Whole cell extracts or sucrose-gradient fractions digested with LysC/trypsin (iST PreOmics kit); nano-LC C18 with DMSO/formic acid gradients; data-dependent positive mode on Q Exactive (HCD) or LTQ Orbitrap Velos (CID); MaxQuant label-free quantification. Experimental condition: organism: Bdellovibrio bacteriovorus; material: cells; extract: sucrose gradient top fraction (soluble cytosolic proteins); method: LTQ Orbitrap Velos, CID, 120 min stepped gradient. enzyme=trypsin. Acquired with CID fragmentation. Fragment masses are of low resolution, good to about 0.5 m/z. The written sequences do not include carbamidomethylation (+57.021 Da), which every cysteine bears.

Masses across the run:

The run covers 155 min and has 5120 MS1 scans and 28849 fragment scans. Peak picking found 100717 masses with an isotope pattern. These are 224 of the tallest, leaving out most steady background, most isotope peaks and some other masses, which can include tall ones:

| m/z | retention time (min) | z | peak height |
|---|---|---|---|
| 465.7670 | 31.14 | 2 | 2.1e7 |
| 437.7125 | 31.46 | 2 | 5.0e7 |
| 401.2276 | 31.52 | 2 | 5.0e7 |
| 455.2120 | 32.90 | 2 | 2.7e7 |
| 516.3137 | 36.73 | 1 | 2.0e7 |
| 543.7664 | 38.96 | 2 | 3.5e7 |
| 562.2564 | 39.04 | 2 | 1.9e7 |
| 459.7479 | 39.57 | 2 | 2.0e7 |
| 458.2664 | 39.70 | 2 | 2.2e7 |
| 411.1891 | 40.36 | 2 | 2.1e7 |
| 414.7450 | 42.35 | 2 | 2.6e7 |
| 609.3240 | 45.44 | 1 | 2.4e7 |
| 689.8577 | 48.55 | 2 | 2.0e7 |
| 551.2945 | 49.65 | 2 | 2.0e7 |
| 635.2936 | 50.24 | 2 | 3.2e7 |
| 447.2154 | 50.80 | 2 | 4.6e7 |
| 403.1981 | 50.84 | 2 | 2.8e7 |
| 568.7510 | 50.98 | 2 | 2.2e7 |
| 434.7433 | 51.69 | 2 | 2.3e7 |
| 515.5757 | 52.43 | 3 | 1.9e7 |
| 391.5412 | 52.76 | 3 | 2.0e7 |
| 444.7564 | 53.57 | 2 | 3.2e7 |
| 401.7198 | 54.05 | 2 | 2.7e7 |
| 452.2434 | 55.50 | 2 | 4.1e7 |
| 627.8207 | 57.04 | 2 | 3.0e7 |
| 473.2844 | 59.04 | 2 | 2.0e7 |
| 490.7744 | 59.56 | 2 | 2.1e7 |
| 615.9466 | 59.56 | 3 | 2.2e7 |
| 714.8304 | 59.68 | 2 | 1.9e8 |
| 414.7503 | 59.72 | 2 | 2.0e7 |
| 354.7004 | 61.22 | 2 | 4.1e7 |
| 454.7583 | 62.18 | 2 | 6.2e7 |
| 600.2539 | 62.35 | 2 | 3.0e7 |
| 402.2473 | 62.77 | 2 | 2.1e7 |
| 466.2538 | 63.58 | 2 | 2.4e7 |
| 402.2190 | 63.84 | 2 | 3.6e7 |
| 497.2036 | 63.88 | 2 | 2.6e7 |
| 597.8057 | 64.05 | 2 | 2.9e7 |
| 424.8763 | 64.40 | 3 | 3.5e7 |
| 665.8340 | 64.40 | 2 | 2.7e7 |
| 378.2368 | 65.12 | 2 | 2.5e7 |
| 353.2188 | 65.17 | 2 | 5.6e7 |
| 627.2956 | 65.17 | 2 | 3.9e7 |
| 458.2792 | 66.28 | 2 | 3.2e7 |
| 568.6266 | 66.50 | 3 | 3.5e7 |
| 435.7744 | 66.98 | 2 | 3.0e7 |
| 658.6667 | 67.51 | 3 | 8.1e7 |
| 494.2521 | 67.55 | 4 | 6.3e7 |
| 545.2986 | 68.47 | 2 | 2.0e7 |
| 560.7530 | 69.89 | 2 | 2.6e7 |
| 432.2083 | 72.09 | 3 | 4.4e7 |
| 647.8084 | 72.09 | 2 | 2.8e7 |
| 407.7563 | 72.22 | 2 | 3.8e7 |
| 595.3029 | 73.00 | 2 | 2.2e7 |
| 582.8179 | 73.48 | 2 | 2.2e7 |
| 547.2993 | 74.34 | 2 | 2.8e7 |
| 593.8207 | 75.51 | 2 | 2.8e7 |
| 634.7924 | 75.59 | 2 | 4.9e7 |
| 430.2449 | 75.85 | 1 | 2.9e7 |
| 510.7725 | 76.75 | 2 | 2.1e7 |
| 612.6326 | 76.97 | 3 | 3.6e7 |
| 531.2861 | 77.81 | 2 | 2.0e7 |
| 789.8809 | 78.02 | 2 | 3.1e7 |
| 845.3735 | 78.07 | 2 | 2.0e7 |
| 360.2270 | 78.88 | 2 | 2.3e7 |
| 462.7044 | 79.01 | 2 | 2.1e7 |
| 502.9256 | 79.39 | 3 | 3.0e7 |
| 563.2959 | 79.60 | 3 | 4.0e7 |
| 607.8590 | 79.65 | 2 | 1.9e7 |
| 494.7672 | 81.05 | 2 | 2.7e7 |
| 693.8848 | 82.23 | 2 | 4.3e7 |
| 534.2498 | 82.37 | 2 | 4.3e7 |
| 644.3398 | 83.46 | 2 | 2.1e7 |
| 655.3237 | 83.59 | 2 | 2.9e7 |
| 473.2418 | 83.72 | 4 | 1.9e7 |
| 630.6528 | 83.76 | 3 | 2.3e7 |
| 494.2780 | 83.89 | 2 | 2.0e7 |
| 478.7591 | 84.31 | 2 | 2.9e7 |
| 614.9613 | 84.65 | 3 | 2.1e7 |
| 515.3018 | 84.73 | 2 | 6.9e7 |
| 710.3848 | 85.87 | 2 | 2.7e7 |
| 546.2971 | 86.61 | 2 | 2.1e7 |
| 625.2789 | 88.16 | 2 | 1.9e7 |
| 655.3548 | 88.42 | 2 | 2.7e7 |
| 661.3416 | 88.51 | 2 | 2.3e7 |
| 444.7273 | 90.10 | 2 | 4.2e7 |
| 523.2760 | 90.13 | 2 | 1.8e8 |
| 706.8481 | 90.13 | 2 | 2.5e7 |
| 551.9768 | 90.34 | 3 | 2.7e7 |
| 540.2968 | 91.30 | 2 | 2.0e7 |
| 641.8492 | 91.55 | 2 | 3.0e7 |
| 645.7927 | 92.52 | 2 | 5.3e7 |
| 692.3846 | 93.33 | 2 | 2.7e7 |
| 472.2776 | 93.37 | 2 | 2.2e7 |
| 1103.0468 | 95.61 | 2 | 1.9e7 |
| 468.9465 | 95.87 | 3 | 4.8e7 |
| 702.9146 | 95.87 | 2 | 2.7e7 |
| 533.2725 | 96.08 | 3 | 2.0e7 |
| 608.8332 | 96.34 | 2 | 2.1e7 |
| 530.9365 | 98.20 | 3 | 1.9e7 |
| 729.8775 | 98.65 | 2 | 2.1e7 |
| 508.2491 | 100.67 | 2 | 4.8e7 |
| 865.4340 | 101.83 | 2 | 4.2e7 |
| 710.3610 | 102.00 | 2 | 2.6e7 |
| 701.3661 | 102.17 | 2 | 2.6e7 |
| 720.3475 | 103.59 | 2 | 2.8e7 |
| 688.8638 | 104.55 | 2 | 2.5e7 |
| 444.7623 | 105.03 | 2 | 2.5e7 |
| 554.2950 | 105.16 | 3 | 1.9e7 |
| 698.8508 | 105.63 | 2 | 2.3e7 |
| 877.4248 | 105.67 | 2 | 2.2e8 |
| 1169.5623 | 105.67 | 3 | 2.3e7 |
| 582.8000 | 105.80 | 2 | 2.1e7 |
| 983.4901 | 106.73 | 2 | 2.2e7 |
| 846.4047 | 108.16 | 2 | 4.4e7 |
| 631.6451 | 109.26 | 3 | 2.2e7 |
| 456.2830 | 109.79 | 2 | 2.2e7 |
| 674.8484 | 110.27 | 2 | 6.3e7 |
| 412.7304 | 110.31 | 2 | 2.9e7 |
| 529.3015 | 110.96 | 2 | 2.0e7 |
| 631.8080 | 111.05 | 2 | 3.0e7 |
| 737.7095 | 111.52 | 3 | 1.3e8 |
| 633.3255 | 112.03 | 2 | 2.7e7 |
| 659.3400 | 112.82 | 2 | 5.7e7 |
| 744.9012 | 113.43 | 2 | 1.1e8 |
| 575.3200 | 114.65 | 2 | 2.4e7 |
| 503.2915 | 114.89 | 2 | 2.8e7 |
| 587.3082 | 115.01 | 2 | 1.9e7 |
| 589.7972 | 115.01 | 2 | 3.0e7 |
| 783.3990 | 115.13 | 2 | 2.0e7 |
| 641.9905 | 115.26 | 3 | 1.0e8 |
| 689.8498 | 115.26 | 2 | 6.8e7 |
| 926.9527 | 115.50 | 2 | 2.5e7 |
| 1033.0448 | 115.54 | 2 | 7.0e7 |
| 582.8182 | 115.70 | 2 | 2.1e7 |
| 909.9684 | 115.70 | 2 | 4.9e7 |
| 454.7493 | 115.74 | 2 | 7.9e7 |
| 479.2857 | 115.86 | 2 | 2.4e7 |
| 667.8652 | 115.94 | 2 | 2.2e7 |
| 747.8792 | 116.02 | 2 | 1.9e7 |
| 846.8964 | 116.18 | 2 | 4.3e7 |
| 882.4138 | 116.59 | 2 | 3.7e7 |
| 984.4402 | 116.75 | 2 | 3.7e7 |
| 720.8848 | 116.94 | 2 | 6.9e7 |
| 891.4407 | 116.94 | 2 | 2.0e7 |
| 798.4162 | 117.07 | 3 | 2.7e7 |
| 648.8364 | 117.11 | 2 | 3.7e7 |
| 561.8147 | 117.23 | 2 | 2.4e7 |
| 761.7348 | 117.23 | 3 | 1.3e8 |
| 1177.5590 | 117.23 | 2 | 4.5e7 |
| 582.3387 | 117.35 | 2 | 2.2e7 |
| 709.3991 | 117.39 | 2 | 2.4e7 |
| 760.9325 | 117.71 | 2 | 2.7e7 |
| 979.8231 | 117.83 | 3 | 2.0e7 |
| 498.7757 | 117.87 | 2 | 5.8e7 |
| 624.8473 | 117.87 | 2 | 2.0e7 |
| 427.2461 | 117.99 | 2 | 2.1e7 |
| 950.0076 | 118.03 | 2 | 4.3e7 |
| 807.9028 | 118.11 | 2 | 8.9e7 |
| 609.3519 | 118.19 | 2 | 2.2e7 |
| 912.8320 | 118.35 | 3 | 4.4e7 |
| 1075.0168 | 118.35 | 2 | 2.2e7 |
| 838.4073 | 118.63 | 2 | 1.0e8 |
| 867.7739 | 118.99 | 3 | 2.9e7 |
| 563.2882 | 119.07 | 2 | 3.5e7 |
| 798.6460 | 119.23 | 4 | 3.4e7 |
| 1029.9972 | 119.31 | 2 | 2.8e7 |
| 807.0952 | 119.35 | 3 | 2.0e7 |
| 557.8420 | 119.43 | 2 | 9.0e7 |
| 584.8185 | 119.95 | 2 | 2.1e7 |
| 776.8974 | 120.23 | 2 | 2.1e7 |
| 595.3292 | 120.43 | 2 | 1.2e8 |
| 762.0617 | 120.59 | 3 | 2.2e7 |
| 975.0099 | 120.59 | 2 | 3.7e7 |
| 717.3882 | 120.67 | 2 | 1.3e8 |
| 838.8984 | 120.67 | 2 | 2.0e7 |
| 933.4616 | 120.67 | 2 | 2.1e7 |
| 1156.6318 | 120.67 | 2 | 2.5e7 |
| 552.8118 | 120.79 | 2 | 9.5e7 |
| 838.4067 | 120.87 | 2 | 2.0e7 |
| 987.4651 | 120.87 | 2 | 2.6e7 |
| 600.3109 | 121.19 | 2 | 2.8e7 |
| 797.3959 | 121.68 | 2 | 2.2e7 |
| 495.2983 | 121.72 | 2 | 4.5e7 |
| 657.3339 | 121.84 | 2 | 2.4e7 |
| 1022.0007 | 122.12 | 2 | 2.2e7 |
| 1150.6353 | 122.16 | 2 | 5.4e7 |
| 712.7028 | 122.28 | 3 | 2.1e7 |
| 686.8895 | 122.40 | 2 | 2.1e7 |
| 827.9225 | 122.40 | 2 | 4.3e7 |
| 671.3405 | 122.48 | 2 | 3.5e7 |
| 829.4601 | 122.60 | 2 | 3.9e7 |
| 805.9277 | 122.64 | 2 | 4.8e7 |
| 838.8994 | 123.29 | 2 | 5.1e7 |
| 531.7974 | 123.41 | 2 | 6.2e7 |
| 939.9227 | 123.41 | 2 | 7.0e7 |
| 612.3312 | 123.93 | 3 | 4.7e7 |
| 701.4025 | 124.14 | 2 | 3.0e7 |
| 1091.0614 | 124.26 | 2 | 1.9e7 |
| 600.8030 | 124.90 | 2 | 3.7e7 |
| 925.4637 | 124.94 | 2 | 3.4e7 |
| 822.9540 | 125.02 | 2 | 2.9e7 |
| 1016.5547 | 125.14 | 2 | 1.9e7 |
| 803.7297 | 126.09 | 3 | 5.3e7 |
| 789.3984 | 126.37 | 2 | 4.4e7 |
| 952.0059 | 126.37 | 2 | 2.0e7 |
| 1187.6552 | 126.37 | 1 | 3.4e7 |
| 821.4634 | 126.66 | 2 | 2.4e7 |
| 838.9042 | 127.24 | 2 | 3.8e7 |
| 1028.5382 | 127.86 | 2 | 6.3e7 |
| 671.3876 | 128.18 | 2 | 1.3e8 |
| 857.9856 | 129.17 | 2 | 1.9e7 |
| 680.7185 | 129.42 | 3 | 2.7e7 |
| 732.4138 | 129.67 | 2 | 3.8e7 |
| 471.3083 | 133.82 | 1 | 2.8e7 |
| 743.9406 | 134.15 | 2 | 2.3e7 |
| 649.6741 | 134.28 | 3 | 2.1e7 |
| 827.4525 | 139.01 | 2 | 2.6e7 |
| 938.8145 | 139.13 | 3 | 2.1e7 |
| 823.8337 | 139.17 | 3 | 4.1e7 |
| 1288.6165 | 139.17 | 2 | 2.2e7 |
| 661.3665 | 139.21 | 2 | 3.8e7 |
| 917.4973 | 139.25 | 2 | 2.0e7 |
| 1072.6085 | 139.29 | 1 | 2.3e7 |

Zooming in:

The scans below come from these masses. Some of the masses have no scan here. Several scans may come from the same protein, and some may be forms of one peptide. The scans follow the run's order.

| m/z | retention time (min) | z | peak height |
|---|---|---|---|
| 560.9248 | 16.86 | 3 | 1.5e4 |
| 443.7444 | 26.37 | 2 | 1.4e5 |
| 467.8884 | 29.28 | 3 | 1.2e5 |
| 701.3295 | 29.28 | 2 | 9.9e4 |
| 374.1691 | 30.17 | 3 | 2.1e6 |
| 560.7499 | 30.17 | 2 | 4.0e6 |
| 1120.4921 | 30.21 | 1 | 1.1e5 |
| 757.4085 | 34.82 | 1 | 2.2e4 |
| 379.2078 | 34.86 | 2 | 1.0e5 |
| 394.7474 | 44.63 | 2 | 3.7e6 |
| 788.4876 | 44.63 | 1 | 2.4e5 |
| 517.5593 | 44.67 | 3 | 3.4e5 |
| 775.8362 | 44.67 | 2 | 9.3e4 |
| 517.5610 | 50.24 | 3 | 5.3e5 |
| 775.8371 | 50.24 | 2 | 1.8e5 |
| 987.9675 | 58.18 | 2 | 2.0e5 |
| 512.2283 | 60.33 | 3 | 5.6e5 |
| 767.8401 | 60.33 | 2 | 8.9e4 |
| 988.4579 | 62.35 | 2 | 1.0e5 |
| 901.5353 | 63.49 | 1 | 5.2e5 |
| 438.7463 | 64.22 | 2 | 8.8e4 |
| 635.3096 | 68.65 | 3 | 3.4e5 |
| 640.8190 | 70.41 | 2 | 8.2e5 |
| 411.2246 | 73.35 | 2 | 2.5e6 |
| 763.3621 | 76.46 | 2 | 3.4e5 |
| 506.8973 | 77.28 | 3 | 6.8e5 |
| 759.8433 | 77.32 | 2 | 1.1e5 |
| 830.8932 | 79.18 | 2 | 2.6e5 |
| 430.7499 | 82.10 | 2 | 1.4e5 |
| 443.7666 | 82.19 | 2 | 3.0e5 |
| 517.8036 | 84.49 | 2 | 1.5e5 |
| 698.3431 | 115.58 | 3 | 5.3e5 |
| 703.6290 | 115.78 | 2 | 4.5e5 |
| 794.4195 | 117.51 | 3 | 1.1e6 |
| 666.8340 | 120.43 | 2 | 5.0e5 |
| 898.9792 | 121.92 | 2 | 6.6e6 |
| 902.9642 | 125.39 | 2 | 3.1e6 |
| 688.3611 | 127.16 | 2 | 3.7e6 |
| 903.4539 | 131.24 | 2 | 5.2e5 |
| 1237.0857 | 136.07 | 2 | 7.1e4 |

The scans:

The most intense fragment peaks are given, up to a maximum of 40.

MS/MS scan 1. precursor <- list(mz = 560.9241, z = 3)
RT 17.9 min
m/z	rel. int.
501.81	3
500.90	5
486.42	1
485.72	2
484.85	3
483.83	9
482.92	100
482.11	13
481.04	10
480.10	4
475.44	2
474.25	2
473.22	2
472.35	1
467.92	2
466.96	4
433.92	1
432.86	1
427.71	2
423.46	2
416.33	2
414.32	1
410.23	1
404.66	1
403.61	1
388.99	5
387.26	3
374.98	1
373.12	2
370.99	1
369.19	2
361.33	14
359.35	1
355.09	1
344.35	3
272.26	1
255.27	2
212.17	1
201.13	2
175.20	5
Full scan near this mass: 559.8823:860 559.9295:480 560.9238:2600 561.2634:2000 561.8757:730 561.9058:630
Interpreted peaks: none made
Likeliest peptide: no reliable match

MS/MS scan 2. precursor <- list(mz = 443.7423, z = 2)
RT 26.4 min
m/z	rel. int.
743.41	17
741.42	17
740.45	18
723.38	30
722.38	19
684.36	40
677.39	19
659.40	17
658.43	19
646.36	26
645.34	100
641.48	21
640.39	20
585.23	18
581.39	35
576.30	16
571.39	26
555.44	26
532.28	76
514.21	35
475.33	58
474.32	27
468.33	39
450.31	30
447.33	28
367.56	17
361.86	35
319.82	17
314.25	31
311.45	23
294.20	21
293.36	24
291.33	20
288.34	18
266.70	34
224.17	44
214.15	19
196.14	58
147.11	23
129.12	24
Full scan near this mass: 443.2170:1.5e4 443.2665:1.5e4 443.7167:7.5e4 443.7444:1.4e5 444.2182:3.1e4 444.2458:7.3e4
Interpreted peaks: 147.11 y1 +K, 532.28 y4 +HTM(ox), 266.70 y4 2+, 645.34 y5 +L, 740.45 b6, 129.12 y1-H2O, 224.17 b2-H2O, 474.32 b4-H2O, 576.30 b5-NH3, 722.38 b6-H2O, 214.15 a2, 646.36 y5 isotope
Likeliest peptide: QILHTM(ox)K
P(correct): 95%

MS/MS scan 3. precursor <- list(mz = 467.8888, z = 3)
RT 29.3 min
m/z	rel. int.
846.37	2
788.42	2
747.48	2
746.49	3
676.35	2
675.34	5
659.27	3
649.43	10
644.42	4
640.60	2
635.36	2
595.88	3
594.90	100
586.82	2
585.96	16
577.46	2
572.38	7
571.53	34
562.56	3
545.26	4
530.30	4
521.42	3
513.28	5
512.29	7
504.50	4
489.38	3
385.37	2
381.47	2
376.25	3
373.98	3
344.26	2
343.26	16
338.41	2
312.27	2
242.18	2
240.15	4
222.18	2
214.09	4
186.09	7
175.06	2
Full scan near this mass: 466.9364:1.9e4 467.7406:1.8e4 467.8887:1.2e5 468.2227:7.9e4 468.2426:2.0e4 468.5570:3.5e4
Interpreted peaks: 343.26 y3 +PAR, 545.26 y5 +SD, 659.27 y6 +N, 594.90 y10 2+, 644.42 y11 2+ +V, 214.09 b2 +NV, 530.30 b9 2+, 585.96 y10-H2O 2+, 186.09 a2
Likeliest peptide: NVYHTQNSDPAR
P(correct): 99%

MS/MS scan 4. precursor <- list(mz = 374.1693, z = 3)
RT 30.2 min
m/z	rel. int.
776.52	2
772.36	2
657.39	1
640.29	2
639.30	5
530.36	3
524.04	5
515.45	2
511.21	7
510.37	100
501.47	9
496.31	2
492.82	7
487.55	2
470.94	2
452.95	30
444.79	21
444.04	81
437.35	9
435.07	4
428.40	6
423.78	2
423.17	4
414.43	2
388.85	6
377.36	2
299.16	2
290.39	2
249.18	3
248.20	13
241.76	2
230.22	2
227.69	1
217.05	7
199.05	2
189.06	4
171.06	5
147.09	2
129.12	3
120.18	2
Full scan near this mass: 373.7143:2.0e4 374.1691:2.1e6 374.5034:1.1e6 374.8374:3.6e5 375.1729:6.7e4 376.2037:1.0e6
Interpreted peaks: 248.20 y2 +TK, 639.30 y5 +DFE, 388.85 y6 2+ +H, 452.95 y7 2+ +Q, 510.37 y8 2+ +D, 217.05 b2 +TD, 241.76 b4 2+ +QH, 437.35 b7 2+ +DFE, 129.12 y1-H2O, 230.22 y2-H2O, 501.47 y8-H2O 2+, 199.05 b2-H2O, 444.04 y7-H2O 2+ or y7-NH3 2+, 640.29 y5 isotope
Likeliest peptide: TDQHDFETK
P(correct): 99%

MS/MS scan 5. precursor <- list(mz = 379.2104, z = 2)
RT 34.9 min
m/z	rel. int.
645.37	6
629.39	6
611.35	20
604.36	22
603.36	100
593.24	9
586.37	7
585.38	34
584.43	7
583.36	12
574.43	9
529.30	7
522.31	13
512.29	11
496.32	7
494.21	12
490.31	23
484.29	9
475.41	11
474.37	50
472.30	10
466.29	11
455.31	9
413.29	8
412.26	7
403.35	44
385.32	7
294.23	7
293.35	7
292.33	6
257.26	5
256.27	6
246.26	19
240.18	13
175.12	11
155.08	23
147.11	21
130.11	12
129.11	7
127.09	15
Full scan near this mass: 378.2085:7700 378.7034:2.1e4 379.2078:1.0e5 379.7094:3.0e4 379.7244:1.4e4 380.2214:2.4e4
Interpreted peaks: 147.11 y1 +K, 246.26 y2 +V, 474.37 y4 +EV, 603.36 y5 +E, 155.08 b2 +GP, 413.29 b4 +EE, 512.29 b5 +V, 611.35 b6 +V, 129.11 y1-H2O, 130.11 y1-NH3, 293.35 y5-H2O 2+, 494.21 b5-H2O, 593.24 b6-H2O, 127.09 a2, 256.27 a3, 484.29 a5, 583.36 a6, 475.41 y4 isotope, 604.36 y5 isotope
Likeliest peptide: GPEEVVK
P(correct): 99%

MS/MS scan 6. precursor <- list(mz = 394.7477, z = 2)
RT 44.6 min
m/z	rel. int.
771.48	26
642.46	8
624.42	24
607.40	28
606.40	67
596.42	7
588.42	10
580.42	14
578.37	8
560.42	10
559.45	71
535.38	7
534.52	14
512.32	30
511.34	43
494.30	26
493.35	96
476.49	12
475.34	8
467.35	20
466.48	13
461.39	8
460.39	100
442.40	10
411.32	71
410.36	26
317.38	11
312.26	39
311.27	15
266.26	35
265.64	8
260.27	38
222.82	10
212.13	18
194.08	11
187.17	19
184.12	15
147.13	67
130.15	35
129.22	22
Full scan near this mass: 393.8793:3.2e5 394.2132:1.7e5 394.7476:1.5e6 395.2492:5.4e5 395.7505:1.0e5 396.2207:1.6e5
Interpreted peaks: 147.13 y1 +K, 260.27 y2 +I, 460.39 y4 +VT, 559.45 y5 +V, 642.46 b6, 129.22 y1-H2O, 442.40 y4-H2O, 212.13 b2-H2O, 311.27 b3-H2O, 312.26 b3-NH3, 410.36 b4-H2O, 511.34 b5-H2O, 624.42 b6-H2O, 461.39 y4 isotope, 560.42 y5 isotope
Likeliest peptide: QTVVTIK
P(correct): 98%

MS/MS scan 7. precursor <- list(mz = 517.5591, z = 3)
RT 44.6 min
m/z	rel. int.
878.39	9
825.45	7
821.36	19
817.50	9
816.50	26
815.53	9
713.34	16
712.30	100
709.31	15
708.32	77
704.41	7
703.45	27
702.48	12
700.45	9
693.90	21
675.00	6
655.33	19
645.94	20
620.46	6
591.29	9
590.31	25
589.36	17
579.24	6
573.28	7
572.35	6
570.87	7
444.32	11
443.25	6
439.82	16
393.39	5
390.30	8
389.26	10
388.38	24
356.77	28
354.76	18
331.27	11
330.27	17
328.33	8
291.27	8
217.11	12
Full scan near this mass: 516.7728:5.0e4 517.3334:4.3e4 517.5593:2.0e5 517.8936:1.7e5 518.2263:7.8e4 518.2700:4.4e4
Interpreted peaks: 393.39 y3 +VM(ox)K, 655.33 y5 +M(ox)D, 328.33 y5 2+, 712.30 y6 +G, 356.77 y6 2+, 825.45 y7 +L, 645.94 y11 2+, 579.24 b5-H2O, 708.32 b6-H2O, 354.76 b6-H2O 2+, 821.36 b7-H2O, 878.39 b8-H2O, 439.82 b8-H2O 2+, 570.87 b10-H2O 2+, 620.46 b11-H2O 2+, 693.90 b12-H2O 2+, 709.31 b6-H2O isotope, 713.34 y6 isotope
Likeliest peptide: EMAHQELGM(ox)DVM(ox)K
P(correct): 98%

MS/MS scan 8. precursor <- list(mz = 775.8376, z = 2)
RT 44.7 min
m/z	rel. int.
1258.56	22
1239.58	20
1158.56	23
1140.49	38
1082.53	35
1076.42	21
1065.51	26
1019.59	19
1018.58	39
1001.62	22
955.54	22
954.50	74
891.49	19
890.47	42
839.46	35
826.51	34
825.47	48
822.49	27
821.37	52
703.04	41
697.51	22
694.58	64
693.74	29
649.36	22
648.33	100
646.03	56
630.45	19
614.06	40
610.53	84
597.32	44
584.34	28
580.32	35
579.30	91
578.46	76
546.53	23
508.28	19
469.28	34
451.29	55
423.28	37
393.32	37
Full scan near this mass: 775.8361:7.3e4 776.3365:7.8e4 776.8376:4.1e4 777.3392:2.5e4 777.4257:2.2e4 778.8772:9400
The same neutral mass as scan 7, in a different charge state and at about the same time. The peaks in common include that scan's y3, y7 and y11 2+.
Interpreted peaks: 393.32 y3 +VM(ox)K, 508.28 y4 +D, 825.47 y7 +LGM(ox), 954.50 y8 +E, 1082.53 y9 +Q, 610.53 y10 2+ +H, 646.03 y11 2+ +A, 469.28 b4, 597.32 b5 +Q, 839.46 b7 +EL, 1158.56 b10 +GM(ox)D, 703.04 b12 2+ +VM(ox), 1065.51 y9-NH3, 451.29 b4-H2O, 579.30 b5-H2O, 1140.49 b10-H2O, 1239.58 b11-H2O, 580.32 b5-H2O isotope, 955.54 y8 isotope
Likeliest peptide: EMAHQELGM(ox)DVM(ox)K
P(correct): 99%

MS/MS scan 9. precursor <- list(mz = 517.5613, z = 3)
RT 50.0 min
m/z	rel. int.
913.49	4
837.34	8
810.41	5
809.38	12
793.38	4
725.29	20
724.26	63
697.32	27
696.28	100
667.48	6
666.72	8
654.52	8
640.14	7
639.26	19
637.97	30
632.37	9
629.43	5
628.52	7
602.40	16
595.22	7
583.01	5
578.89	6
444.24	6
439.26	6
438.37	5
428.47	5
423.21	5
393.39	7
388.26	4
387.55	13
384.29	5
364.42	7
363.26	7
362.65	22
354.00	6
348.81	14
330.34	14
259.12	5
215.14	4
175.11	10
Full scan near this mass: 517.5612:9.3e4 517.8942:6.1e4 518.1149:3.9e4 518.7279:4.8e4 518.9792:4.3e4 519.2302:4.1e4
Interpreted peaks: 393.39 y3 +VM(ox)K, 639.26 y5 +MD, 696.28 y6 +G, 348.81 y6 2+, 809.38 y7 +L, 602.40 y10 2+ +HQE, 637.97 y11 2+ +A, 428.47 b7 2+, 259.12 b2-H2O, 595.22 b5-H2O, 724.26 b6-H2O, 362.65 b6-H2O 2+, 837.34 b7-H2O, 640.14 y5 isotope, 697.32 y6 isotope, 725.29 b6-H2O isotope, 810.41 y7 isotope
Likeliest peptide: EM(ox)AHQELGMDVM(ox)K
P(correct): 85%
Other contenders: EM(ox)AHQELGM(ox)DVMK - 10%
Same sequence; the site is what is uncertain.

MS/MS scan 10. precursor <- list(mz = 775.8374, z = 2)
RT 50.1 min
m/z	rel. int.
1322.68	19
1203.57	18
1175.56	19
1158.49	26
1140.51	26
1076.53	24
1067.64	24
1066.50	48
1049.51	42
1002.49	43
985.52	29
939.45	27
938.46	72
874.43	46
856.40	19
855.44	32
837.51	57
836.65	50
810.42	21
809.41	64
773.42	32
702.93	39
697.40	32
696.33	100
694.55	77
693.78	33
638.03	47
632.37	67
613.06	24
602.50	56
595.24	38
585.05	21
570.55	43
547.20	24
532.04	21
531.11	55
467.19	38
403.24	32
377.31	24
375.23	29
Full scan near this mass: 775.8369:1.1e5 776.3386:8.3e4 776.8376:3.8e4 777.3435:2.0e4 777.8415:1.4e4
Same neutral mass as scan 9, at another charge and at about the same time. Recurring here: that scan's y6, y7, y10 2+ and y11 2+.
Interpreted peaks: 696.33 y6, 809.41 y7 +L, 938.46 y8 +E, 1066.50 y9 +Q, 1203.57 y10 +H, 602.50 y10 2+, 638.03 y11 2+ +A, 855.44 b7, 1158.49 b10 +GMD, 702.93 b12 2+ +VM(ox), 375.23 y3-H2O, 467.19 b4-H2O, 595.24 b5-H2O, 1140.51 b10-H2O, 697.40 y6 isotope, 810.42 y7 isotope, 856.40 b7 isotope, 939.45 y8 isotope, 1067.64 y9 isotope
Likeliest peptide: EM(ox)AHQELGMDVM(ox)K
P(correct): 90%
Other contenders: EM(ox)AHQELGM(ox)DVMK - 10%
Same sequence; the site is what is uncertain.

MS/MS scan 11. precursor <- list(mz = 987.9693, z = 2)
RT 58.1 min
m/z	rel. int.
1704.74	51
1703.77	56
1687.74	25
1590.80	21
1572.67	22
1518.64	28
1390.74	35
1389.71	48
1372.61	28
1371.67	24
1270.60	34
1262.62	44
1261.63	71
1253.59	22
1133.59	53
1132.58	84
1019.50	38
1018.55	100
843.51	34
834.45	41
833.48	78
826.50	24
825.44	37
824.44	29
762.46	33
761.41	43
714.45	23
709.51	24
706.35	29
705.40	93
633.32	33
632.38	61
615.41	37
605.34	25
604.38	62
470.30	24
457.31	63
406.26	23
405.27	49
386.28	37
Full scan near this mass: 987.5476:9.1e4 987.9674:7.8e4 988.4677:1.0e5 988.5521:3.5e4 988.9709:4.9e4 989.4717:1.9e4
Interpreted peaks: 386.28 y3 +NPR, 457.31 y4 +A, 604.38 y5 +F, 705.40 y6 +T, 833.48 y7 +Q, 1018.55 y9 +GQ, 1132.58 y10 +N, 1261.63 y11 +E, 1389.71 y12 +Q, 714.45 b6, 843.51 b7 +E, 1270.60 b11, 1371.67 b12 +T, 1518.64 b13 +F, 1703.77 b15 +AN, 1372.61 y12-NH3, 825.44 b7-H2O, 1253.59 b11-NH3, 1572.67 b14-NH3, 605.34 y5 isotope, 706.35 y6 isotope, 834.45 y7 isotope, 1019.50 y9 isotope, 1133.59 y10 isotope, 1262.62 y11 isotope, 1390.74 y12 isotope, 1704.74 b15 isotope
Likeliest peptide: LNETQQENGQQTFANPR
P(correct): 99%

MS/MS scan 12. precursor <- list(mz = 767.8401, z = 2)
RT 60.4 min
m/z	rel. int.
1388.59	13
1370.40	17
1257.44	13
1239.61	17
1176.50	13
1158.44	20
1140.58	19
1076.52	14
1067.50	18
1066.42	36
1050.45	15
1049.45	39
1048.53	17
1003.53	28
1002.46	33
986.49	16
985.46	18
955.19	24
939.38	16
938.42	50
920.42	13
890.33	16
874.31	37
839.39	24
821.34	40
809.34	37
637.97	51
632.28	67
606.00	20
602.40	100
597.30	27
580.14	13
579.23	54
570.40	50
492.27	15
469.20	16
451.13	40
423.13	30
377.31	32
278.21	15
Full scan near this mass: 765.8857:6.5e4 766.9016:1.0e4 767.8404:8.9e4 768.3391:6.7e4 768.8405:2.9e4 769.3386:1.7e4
Compared with scan 7, the neutral mass is about 15.99 Da lighter. Moved by the same mass, divided by the ion's charge: scan 7's y3 to 377.31, y7 to 809.34, y11 2+ to 637.97.
Interpreted peaks: 278.21 y2 +MK, 377.31 y3 +V, 492.27 y4 +D, 809.34 y7 +LGM(ox), 938.42 y8 +E, 1066.42 y9 +Q, 602.40 y10 2+ +H, 637.97 y11 2+ +A, 469.20 b4, 597.30 b5 +Q, 839.39 b7 +EL, 1158.44 b10 +GM(ox)D, 1257.44 b11 +V, 1388.59 b12 +M, 920.42 y8-H2O, 1048.53 y9-H2O, 1049.45 y9-NH3, 451.13 b4-H2O, 579.23 b5-H2O, 821.34 b7-H2O, 1140.58 b10-H2O, 1239.61 b11-H2O, 939.38 y8 isotope, 1050.45 y9-NH3 isotope, 1067.50 y9 isotope
Likeliest peptide: EMAHQELGM(ox)DVMK
P(correct): 99%

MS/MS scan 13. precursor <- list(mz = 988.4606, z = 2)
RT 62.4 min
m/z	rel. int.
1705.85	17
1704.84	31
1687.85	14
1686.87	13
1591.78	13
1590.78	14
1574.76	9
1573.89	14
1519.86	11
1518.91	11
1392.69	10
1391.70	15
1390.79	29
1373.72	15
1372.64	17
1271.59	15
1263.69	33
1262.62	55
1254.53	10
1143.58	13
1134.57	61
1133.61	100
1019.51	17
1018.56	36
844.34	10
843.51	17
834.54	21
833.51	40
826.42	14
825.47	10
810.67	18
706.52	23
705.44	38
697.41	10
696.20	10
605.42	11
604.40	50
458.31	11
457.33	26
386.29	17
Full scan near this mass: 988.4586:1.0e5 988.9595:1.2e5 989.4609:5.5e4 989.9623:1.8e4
Compared with scan 11, the neutral mass is about 0.98 Da heavier. Recurring here: that scan's b7, y3, y4, y5, y6, y7 and y9.
Interpreted peaks: 386.29 y3 +NPR, 457.33 y4 +A, 604.40 y5 +F, 705.44 y6 +T, 833.51 y7 +Q, 1018.56 y9 +GQ, 1133.61 y10 +N(deam), 1262.62 y11 +E, 1390.79 y12 +Q, 696.20 y12 2+, 1518.91 y13 +Q, 810.67 y14 2+ +T, 458.31 b4, 843.51 b7 +QQE, 1143.58 b10 +N(deam)GQ, 1271.59 b11 +Q, 1372.64 b12 +T, 1519.86 b13 +F, 1590.78 b14 +A, 1704.84 b15 +N, 825.47 b7-H2O, 826.42 b7-NH3, 1254.53 b11-NH3, 1686.87 b15-H2O, 605.42 y5 isotope, 706.52 y6 isotope, 834.54 y7 isotope, 844.34 b7 isotope, 1019.51 y9 isotope, 1134.57 y10 isotope, 1263.69 y11 isotope, 1391.70 y12 isotope, 1591.78 b14 isotope, 1687.85 b15-H2O isotope, 1705.85 b15 isotope
Likeliest peptide: LNETQQEN(deam)GQQTFANPR
P(correct): 95%

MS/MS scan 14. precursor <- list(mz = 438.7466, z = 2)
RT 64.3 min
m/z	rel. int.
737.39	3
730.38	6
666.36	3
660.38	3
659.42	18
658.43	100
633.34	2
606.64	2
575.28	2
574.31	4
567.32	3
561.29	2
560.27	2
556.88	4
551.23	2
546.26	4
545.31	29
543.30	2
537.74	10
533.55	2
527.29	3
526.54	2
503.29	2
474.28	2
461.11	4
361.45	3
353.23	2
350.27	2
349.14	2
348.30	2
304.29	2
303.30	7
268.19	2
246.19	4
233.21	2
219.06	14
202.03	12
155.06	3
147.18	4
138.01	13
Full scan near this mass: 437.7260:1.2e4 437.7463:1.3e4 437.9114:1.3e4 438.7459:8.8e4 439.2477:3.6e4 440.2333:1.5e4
Interpreted peaks: 147.18 y1 +K, 246.19 y2 +V, 303.30 y3 +G, 545.31 y5 +EL, 658.43 y6 +I, 219.06 b2 +AM(ox), 461.11 b4 +IE, 574.31 b5 +L, 730.38 b7 +GV, 527.29 y5-H2O, 202.03 b2-NH3, 659.42 y6 isotope
Likeliest peptide: AM(ox)IELGVK
P(correct): 99%

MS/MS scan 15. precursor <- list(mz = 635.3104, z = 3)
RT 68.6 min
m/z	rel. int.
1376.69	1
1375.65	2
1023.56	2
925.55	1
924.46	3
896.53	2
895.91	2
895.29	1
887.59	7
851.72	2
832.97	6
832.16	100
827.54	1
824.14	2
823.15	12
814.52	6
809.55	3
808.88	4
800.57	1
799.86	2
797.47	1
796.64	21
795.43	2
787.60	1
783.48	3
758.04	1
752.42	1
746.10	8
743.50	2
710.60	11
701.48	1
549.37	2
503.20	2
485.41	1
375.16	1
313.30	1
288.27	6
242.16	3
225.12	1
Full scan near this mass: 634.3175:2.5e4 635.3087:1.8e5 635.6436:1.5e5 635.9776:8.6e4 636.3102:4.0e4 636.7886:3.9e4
Interpreted peaks: 288.27 y2 +IR, 795.43 y7, 924.46 y8 +E, 1023.56 y9 +V, 710.60 y13 2+, 746.10 y14 2+ +A, 796.64 y15 2+ +T, 832.16 y16 2+ +A, 242.16 b2 +IQ, 808.88 b16 2+, 503.20 y9-H2O 2+, 823.15 y16-H2O 2+, 925.55 y8 isotope
Likeliest peptide: IQATAGSDHVEYGTADIR
P(correct): 99%

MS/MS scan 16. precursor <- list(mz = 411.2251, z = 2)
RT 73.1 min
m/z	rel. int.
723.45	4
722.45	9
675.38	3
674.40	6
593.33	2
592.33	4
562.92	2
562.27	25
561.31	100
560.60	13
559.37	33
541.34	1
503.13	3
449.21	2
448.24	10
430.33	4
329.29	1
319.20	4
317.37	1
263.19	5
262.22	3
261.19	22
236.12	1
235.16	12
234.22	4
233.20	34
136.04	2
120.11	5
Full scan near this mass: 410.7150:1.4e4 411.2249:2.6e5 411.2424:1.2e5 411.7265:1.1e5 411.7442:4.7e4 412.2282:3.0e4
Interpreted peaks: 262.22 y2 +DK, 319.20 y3 +G, 448.24 y4 +E, 561.31 y5 +L, 674.40 y6 +L, 261.19 b2 +FL, 675.38 b6, 430.33 y4-H2O, 233.20 a2, 449.21 y4 isotope, 562.27 y5 isotope
Likeliest peptide: FLLEGDK
P(correct): 99%

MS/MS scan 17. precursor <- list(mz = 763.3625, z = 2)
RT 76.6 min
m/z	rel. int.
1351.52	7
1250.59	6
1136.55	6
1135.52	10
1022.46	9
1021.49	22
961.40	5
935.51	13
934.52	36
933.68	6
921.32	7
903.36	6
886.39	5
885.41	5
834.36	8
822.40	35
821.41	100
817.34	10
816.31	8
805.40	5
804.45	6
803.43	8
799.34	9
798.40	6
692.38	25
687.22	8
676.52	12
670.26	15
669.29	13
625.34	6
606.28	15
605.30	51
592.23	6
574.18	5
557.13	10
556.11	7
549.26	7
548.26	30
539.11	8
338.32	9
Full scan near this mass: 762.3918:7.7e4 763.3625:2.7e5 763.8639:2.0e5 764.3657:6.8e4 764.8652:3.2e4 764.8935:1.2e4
Interpreted peaks: 338.32 y2 +YR, 548.26 y4 +PL, 605.30 y5 +G, 692.38 y6 +S, 821.41 y7 +E, 934.52 y8 +I, 1021.49 y9 +S, 1135.52 y10 +N, 1250.59 y11 +D, 676.52 y12 2+ +T, 592.23 b6, 834.36 b8 +IE, 921.32 b9 +S, 803.43 y7-H2O, 574.18 b6-H2O, 687.22 b7-H2O, 816.31 b8-H2O, 817.34 b8-NH3, 903.36 b9-H2O, 961.40 b10-NH3, 549.26 y4 isotope, 606.28 y5 isotope, 822.40 y7 isotope, 935.51 y8 isotope, 1022.46 y9 isotope, 1136.55 y10 isotope
Likeliest peptide: SSTDNSIESGPLYR
P(correct): 98%

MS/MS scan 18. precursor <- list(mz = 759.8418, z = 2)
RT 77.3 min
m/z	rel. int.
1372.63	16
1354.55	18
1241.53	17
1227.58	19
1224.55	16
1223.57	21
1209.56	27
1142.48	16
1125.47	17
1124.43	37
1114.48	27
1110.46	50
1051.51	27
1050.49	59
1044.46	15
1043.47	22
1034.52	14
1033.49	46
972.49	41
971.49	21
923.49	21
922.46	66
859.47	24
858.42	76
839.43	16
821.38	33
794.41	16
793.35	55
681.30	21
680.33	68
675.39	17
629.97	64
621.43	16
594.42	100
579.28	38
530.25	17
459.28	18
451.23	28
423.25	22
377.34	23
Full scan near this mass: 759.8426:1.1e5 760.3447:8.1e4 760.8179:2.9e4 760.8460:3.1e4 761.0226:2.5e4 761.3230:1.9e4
Compared with scan 12, the neutral mass is about 16.00 Da lighter. Shared peaks include that scan's b7 and y3. Moved by the same mass: that scan's b10 to 1142.48, b11 to 1241.53, b12 to 1372.63, y7 to 793.35, y8 to 922.46.
Interpreted peaks: 377.34 y3 +VMK, 680.33 y6 +GMD, 793.35 y7 +L, 922.46 y8 +E, 1050.49 y9 +Q, 594.42 y10 2+ +H, 629.97 y11 2+ +A, 839.43 b7, 1142.48 b10 +GMD, 1241.53 b11 +V, 1372.63 b12 +M, 1033.49 y9-NH3, 451.23 b4-H2O, 579.28 b5-H2O, 821.38 b7-H2O, 1124.43 b10-H2O, 1223.57 b11-H2O, 1354.55 b12-H2O, 1114.48 a10, 681.30 y6 isotope, 794.41 y7 isotope, 923.49 y8 isotope, 1034.52 y9-NH3 isotope, 1051.51 y9 isotope
Likeliest peptide: EMAHQELGMDVMK
P(correct): 99%

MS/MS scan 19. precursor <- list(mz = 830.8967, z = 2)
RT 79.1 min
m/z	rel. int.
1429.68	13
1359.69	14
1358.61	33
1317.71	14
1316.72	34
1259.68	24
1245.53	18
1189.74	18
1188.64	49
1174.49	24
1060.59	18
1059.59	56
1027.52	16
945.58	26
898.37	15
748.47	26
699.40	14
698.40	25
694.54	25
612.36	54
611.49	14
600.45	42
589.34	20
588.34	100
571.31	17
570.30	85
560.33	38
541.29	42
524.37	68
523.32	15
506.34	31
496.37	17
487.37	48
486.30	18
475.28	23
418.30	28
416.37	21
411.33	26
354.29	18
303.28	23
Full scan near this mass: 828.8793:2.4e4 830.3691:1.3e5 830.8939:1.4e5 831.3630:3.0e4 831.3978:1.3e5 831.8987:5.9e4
Interpreted peaks: 303.28 y3 +AGR, 416.37 y4 +I, 487.37 y5 +A, 600.45 y6 +I, 945.58 y9 +ETD, 1059.59 y10 +N, 1188.64 y11 +E, 1259.68 y12 +A, 1316.72 y13 +G, 694.54 y14 2+ +A, 1174.49 b12, 1245.53 b13 +A, 1358.61 b14 +I, 1429.68 b15 +A, 698.40 y7-NH3 or b8-H2O, 1060.59 y10 isotope, 1189.74 y11 isotope, 1317.71 y13 isotope, 1359.69 b14 isotope
Likeliest peptide: SDAAGAENETDIAIAGR
P(correct): 99%

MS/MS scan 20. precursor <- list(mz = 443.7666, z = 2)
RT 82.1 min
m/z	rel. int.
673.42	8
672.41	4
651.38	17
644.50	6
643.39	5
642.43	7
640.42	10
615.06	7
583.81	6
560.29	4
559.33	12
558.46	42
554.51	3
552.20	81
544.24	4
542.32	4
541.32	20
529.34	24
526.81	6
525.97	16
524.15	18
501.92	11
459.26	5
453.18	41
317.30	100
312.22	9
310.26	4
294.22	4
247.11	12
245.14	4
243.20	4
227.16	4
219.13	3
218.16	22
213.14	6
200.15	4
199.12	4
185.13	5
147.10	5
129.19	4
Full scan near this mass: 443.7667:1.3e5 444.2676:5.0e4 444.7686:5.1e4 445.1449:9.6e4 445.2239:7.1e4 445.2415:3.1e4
Interpreted peaks: 147.10 y1 +K, 218.16 y2 +A, 317.30 y3 +V, 529.34 y5 +LV, 642.43 y6 +L, 245.14 b2 +ED, 129.19 y1-H2O, 200.15 y2-H2O, 227.16 b2-H2O, 453.18 b4-H2O, 552.20 b5-H2O, 651.38 b6-H2O
Likeliest peptide: EDLLVVAK
P(correct): 99%

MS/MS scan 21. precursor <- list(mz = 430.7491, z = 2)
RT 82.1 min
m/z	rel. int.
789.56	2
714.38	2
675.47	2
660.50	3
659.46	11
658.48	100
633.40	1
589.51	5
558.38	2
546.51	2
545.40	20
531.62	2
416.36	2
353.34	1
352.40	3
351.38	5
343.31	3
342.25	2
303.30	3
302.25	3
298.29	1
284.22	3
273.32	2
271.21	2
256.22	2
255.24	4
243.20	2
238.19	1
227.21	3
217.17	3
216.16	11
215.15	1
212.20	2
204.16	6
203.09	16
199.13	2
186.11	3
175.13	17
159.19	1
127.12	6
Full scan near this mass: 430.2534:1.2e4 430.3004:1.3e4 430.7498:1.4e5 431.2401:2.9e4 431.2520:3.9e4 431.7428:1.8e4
Relative to scan 14, this peptide measures about 16.00 Da lighter. Shared peaks include that scan's y3, y5 and y6. Shifted by that mass: that scan's b2 to 203.09, b5 to 558.38, b7 to 714.38.
Interpreted peaks: 303.30 y3 +GVK, 545.40 y5 +EL, 658.48 y6 +I, 203.09 b2 +AM, 558.38 b5 +IEL, 714.38 b7 +GV, 186.11 b2-NH3, 175.13 a2, 546.51 y5 isotope, 659.46 y6 isotope
Likeliest peptide: AMIELGVK
P(correct): 99%

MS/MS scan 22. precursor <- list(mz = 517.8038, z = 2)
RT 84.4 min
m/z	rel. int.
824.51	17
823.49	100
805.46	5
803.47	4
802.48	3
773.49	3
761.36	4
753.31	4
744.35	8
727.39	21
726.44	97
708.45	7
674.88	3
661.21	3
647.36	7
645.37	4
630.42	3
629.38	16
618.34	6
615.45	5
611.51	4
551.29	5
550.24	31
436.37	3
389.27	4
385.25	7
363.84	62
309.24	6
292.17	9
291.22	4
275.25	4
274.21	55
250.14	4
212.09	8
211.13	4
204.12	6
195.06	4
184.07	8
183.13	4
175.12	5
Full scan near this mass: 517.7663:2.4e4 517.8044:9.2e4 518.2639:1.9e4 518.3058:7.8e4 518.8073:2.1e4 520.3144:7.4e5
Interpreted peaks: 175.12 y1 +R, 274.21 y2 +V, 629.38 y5 +LLE, 726.44 y6 +P, 363.84 y6 2+, 823.49 y7 +P, 212.09 b2 +NP, 309.24 b3 +P, 761.36 b7, 385.25 y3-H2O, 708.45 y6-H2O, 805.46 y7-H2O, 195.06 b2-NH3, 291.22 b3-H2O, 292.17 b3-NH3, 389.27 b4-NH3, 744.35 b7-NH3, 184.07 a2, 630.42 y5 isotope, 727.39 y6 isotope, 824.51 y7 isotope
Likeliest peptide: NPPPLLEVR
P(correct): 99%

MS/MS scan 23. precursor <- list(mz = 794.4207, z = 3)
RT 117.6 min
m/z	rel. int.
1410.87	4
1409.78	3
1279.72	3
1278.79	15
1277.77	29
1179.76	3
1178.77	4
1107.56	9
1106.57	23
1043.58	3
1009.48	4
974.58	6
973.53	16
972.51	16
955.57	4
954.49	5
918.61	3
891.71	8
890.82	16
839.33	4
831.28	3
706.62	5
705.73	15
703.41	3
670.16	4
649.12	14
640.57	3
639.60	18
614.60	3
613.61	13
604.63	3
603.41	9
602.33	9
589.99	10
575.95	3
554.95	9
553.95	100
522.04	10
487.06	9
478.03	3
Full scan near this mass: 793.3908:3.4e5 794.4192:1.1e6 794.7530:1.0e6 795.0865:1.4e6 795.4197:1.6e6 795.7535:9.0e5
Interpreted peaks: 602.33 y5, 703.41 y6 +T, 972.51 y9 +PTA, 1043.58 y10 +A, 613.61 b11 2+, 670.16 b12 2+ +I, 1409.78 b13 +A, 705.73 b13 2+, 890.82 b17 2+, 954.49 y9-H2O, 487.06 y9 2+ or y4-H2O
Likeliest peptide: IAEDRGLDLLEIAPTATPPTCK
P(correct): 60%

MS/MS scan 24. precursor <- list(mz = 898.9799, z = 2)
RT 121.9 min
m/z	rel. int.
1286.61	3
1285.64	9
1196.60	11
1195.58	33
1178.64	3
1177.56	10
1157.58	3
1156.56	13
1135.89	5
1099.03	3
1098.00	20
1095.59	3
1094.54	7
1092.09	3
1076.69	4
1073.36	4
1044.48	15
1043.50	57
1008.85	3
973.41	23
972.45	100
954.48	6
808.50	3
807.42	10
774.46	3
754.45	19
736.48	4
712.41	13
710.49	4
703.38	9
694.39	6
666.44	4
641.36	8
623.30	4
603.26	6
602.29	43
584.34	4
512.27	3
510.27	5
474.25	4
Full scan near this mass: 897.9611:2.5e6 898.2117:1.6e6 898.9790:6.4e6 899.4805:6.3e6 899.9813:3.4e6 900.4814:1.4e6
Interpreted peaks: 602.29 y5, 703.38 y6 +T, 774.46 y7 +A, 972.45 y9 +PT, 1043.50 y10 +A, 1156.56 y11 +I, 1285.64 y12 +E, 512.27 b5, 641.36 b6 +E, 754.45 b7 +I, 1094.54 b11, 1195.58 b12 +T, 584.34 y5-H2O, 954.48 y9-H2O, 623.30 b6-H2O, 736.48 b7-H2O, 807.42 b8-H2O, 1076.69 b11-H2O, 1177.56 b12-H2O, 603.26 y5 isotope, 808.50 b8-H2O isotope, 973.41 y9 isotope, 1044.48 y10 isotope, 1095.59 b11 isotope, 1157.58 y11 isotope, 1196.60 b12 isotope, 1286.61 y12 isotope
Likeliest peptide: GLDLLEIAPTATPPTCK
P(correct): 90%

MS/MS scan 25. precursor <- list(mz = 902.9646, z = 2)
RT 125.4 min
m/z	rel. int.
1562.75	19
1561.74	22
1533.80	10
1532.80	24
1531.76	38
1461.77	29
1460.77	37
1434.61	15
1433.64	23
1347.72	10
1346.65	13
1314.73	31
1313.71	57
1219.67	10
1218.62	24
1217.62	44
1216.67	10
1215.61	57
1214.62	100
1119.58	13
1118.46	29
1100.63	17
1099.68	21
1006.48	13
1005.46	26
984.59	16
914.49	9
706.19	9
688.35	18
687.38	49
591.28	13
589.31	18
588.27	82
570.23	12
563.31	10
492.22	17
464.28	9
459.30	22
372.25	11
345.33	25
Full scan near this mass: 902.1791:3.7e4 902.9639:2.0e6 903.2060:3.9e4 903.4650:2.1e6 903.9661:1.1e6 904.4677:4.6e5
Interpreted peaks: 372.25 y3 +QPK, 459.30 y4 +S, 588.27 y5 +E, 687.38 y6 +V, 984.59 y9 +LAL, 1099.68 y10 +D, 1214.62 y11 +D, 1313.71 y12 +V, 1460.77 y13 +F, 1531.76 y14 +A, 492.22 b4, 591.28 b5 +V, 706.19 b6 +D, 1005.46 b9 +DLA, 1118.46 b10 +L, 1217.62 b11 +V, 1346.65 b12 +E, 1433.64 b13 +S, 1561.74 b14 +Q, 570.23 y5-H2O, 464.28 a4, 563.31 a5, 589.31 y5 isotope, 1006.48 b9 isotope, 1100.63 y10 isotope, 1119.58 b10 isotope, 1215.61 y11 isotope, 1218.62 b11 isotope, 1314.73 y12 isotope, 1347.72 b12 isotope, 1434.61 b13 isotope, 1461.77 y13 isotope, 1532.80 y14 isotope, 1562.75 b14 isotope
Likeliest peptide: CIAFVDDLALVESQPK
P(correct): 99%

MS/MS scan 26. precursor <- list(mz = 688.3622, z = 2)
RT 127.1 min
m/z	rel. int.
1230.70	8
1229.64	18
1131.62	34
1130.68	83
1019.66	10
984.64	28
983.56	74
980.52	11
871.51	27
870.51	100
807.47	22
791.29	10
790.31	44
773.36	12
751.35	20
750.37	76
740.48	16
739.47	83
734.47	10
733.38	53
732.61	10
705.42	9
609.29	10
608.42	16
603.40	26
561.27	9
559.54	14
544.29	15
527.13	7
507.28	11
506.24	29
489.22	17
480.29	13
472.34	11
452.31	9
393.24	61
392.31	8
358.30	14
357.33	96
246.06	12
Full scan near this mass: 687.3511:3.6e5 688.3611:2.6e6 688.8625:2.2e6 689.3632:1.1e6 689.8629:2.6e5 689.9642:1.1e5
Interpreted peaks: 357.33 y3 +PLK, 472.34 y4 +D, 739.47 y7 +LGP, 870.51 y8 +M, 983.56 y9 +L, 1130.68 y10 +F, 246.06 b2 +NM, 393.24 b3 +F, 506.24 b4 +L, 750.37 b6 +ML, 807.47 b7 +G, 1229.64 b11, 608.42 y6-H2O, 489.22 b4-NH3, 733.38 b6-NH3, 358.30 y3 isotope, 507.28 b4 isotope, 734.47 b6-NH3 isotope, 740.48 y7 isotope, 751.35 b6 isotope, 871.51 y8 isotope, 984.64 y9 isotope, 1131.62 y10 isotope, 1230.70 b11 isotope
Likeliest peptide: NMFLMLGPDPLK
P(correct): 99%

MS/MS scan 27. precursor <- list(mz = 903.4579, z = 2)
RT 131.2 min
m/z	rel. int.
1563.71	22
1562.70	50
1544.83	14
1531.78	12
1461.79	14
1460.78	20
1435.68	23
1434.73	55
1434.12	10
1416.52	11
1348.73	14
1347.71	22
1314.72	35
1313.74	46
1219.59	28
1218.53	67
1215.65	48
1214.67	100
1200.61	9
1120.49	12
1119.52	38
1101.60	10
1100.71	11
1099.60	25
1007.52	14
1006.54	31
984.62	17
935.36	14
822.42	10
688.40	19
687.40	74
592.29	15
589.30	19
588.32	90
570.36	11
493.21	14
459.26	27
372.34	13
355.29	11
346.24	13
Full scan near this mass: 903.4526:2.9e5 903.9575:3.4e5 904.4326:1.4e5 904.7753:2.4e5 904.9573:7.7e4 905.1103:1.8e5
Interpreted peaks: none made
Likeliest peptide: no reliable match

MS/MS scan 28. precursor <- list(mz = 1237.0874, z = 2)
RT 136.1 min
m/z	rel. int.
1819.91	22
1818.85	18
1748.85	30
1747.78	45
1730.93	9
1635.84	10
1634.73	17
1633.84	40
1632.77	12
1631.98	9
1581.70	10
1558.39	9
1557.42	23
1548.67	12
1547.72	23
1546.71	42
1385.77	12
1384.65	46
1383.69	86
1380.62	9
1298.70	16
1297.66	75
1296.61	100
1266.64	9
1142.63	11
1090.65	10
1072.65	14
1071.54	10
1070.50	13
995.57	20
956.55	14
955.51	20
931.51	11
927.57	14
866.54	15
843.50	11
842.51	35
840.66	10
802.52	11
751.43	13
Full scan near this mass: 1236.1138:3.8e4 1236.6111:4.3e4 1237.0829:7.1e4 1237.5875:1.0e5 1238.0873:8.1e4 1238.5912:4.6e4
Interpreted peaks: 842.51 y6, 955.51 y7 +I, 1070.50 y8 +D, 1296.61 y10 +PE, 1383.69 y11 +S, 1546.71 y12 +Y, 1633.84 y13 +S, 1747.78 y14 +N, 1818.85 y15 +A, 840.66 b8, 927.57 b9 +S, 1090.65 b10 +Y, 1631.98 b15, 1072.65 b10-H2O, 843.50 y6 isotope, 956.55 y7 isotope, 1071.54 y8 isotope, 1297.66 y10 isotope, 1384.65 y11 isotope, 1547.72 y12 isotope, 1634.73 y13 isotope, 1748.85 y14 isotope, 1819.91 y15 isotope
Likeliest peptide: LPMLSLANSYSPEDIFEFDER
P(correct): 90%

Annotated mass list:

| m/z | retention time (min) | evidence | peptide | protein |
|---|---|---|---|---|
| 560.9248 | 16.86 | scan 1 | no label | - |
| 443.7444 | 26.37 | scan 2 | QILHTM(ox)K | Putative oxidoreductase (Q6MRN8) |
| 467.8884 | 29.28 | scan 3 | NVYHTQNSDPAR | Putative oxidoreductase (Q6MRN8) |
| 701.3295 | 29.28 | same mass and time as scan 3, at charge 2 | NVYHTQNSDPAR | Putative oxidoreductase (Q6MRN8) |
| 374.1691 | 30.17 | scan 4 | TDQHDFETK | infC |
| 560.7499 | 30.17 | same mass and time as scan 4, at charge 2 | TDQHDFETK | infC |
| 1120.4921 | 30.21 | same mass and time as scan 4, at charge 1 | TDQHDFETK | infC |
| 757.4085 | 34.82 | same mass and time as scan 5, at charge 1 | GPEEVVK | ligA |
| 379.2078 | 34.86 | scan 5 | GPEEVVK | ligA |
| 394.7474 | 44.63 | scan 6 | QTVVTIK | infC |
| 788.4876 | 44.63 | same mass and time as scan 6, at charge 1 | QTVVTIK | infC |
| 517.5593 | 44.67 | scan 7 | EMAHQELGM(ox)DVM(ox)K | infC |
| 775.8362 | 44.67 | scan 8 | EMAHQELGM(ox)DVM(ox)K | infC |
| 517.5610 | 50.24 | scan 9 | EM(ox)AHQELGMDVM(ox)K (site uncertain) | infC |
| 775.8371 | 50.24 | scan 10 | EM(ox)AHQELGMDVM(ox)K (site uncertain) | infC |
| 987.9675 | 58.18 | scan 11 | LNETQQENGQQTFANPR | ligA |
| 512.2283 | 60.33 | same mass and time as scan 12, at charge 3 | EMAHQELGM(ox)DVMK | infC |
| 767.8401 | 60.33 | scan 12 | EMAHQELGM(ox)DVMK | infC |
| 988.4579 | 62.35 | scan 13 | LNETQQEN(deam)GQQTFANPR | ligA |
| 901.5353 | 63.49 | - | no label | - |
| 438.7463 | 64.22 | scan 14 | AM(ox)IELGVK | ligA |
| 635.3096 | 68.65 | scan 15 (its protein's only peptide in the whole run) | IQATAGSDHVEYGTADIR | Uncharacterized protein (Q6MKK9) (rests on one peptide) |
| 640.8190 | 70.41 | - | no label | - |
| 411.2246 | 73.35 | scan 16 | FLLEGDK | infC |
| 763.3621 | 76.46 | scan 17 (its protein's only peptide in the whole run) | SSTDNSIESGPLYR | mtrF (rests on one peptide) |
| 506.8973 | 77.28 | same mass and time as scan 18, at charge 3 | EMAHQELGMDVMK | infC |
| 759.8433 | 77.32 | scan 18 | EMAHQELGMDVMK | infC |
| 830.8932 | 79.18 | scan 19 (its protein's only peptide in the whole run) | SDAAGAENETDIAIAGR | Outer membrane protein beta-barrel domain-containing protein (Q6MKH1) (rests on one peptide) |
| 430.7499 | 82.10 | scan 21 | AMIELGVK | ligA |
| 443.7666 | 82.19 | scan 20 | EDLLVVAK | ligA |
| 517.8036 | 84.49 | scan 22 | NPPPLLEVR | ligA |
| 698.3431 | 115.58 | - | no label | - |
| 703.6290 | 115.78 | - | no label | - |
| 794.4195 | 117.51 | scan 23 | IAEDRGLDLLEIAPTATPPTCK (uncertain) | infC, if the peptide is right |
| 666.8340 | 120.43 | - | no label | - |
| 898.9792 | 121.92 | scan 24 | GLDLLEIAPTATPPTCK | infC |
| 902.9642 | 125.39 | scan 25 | CIAFVDDLALVESQPK | infC |
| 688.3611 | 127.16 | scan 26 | NMFLMLGPDPLK | infC |
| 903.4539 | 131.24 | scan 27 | no label | - |
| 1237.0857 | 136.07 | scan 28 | LPMLSLANSYSPEDIFEFDER | ligA |

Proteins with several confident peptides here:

- Scans 2 and 3: 2 peptides of Putative oxidoreductase (Bd0037, Q6MRN8). These scans cover residues 205-216 and 250-256 of its 308 residues.
- Scans 4, 6, 7, 8, 9, 10, 12, 16, 18, 24, 25 and 26: 7 peptides of Translation initiation factor IF-3 (infC, Q6MMK9). These scans cover residues 18-34, 56-62, 70-78, 85-91, 102-114, 116-131 and 136-147 of its 178 residues. Scan 23 may belong here too.
- Scans 5, 11, 13, 14, 20, 21, 22 and 28: 6 peptides of DNA ligase (ligA, Q6MRL9). These scans cover residues 93-113, 179-187, 200-216, 274-288 and 595-602 of its 684 residues.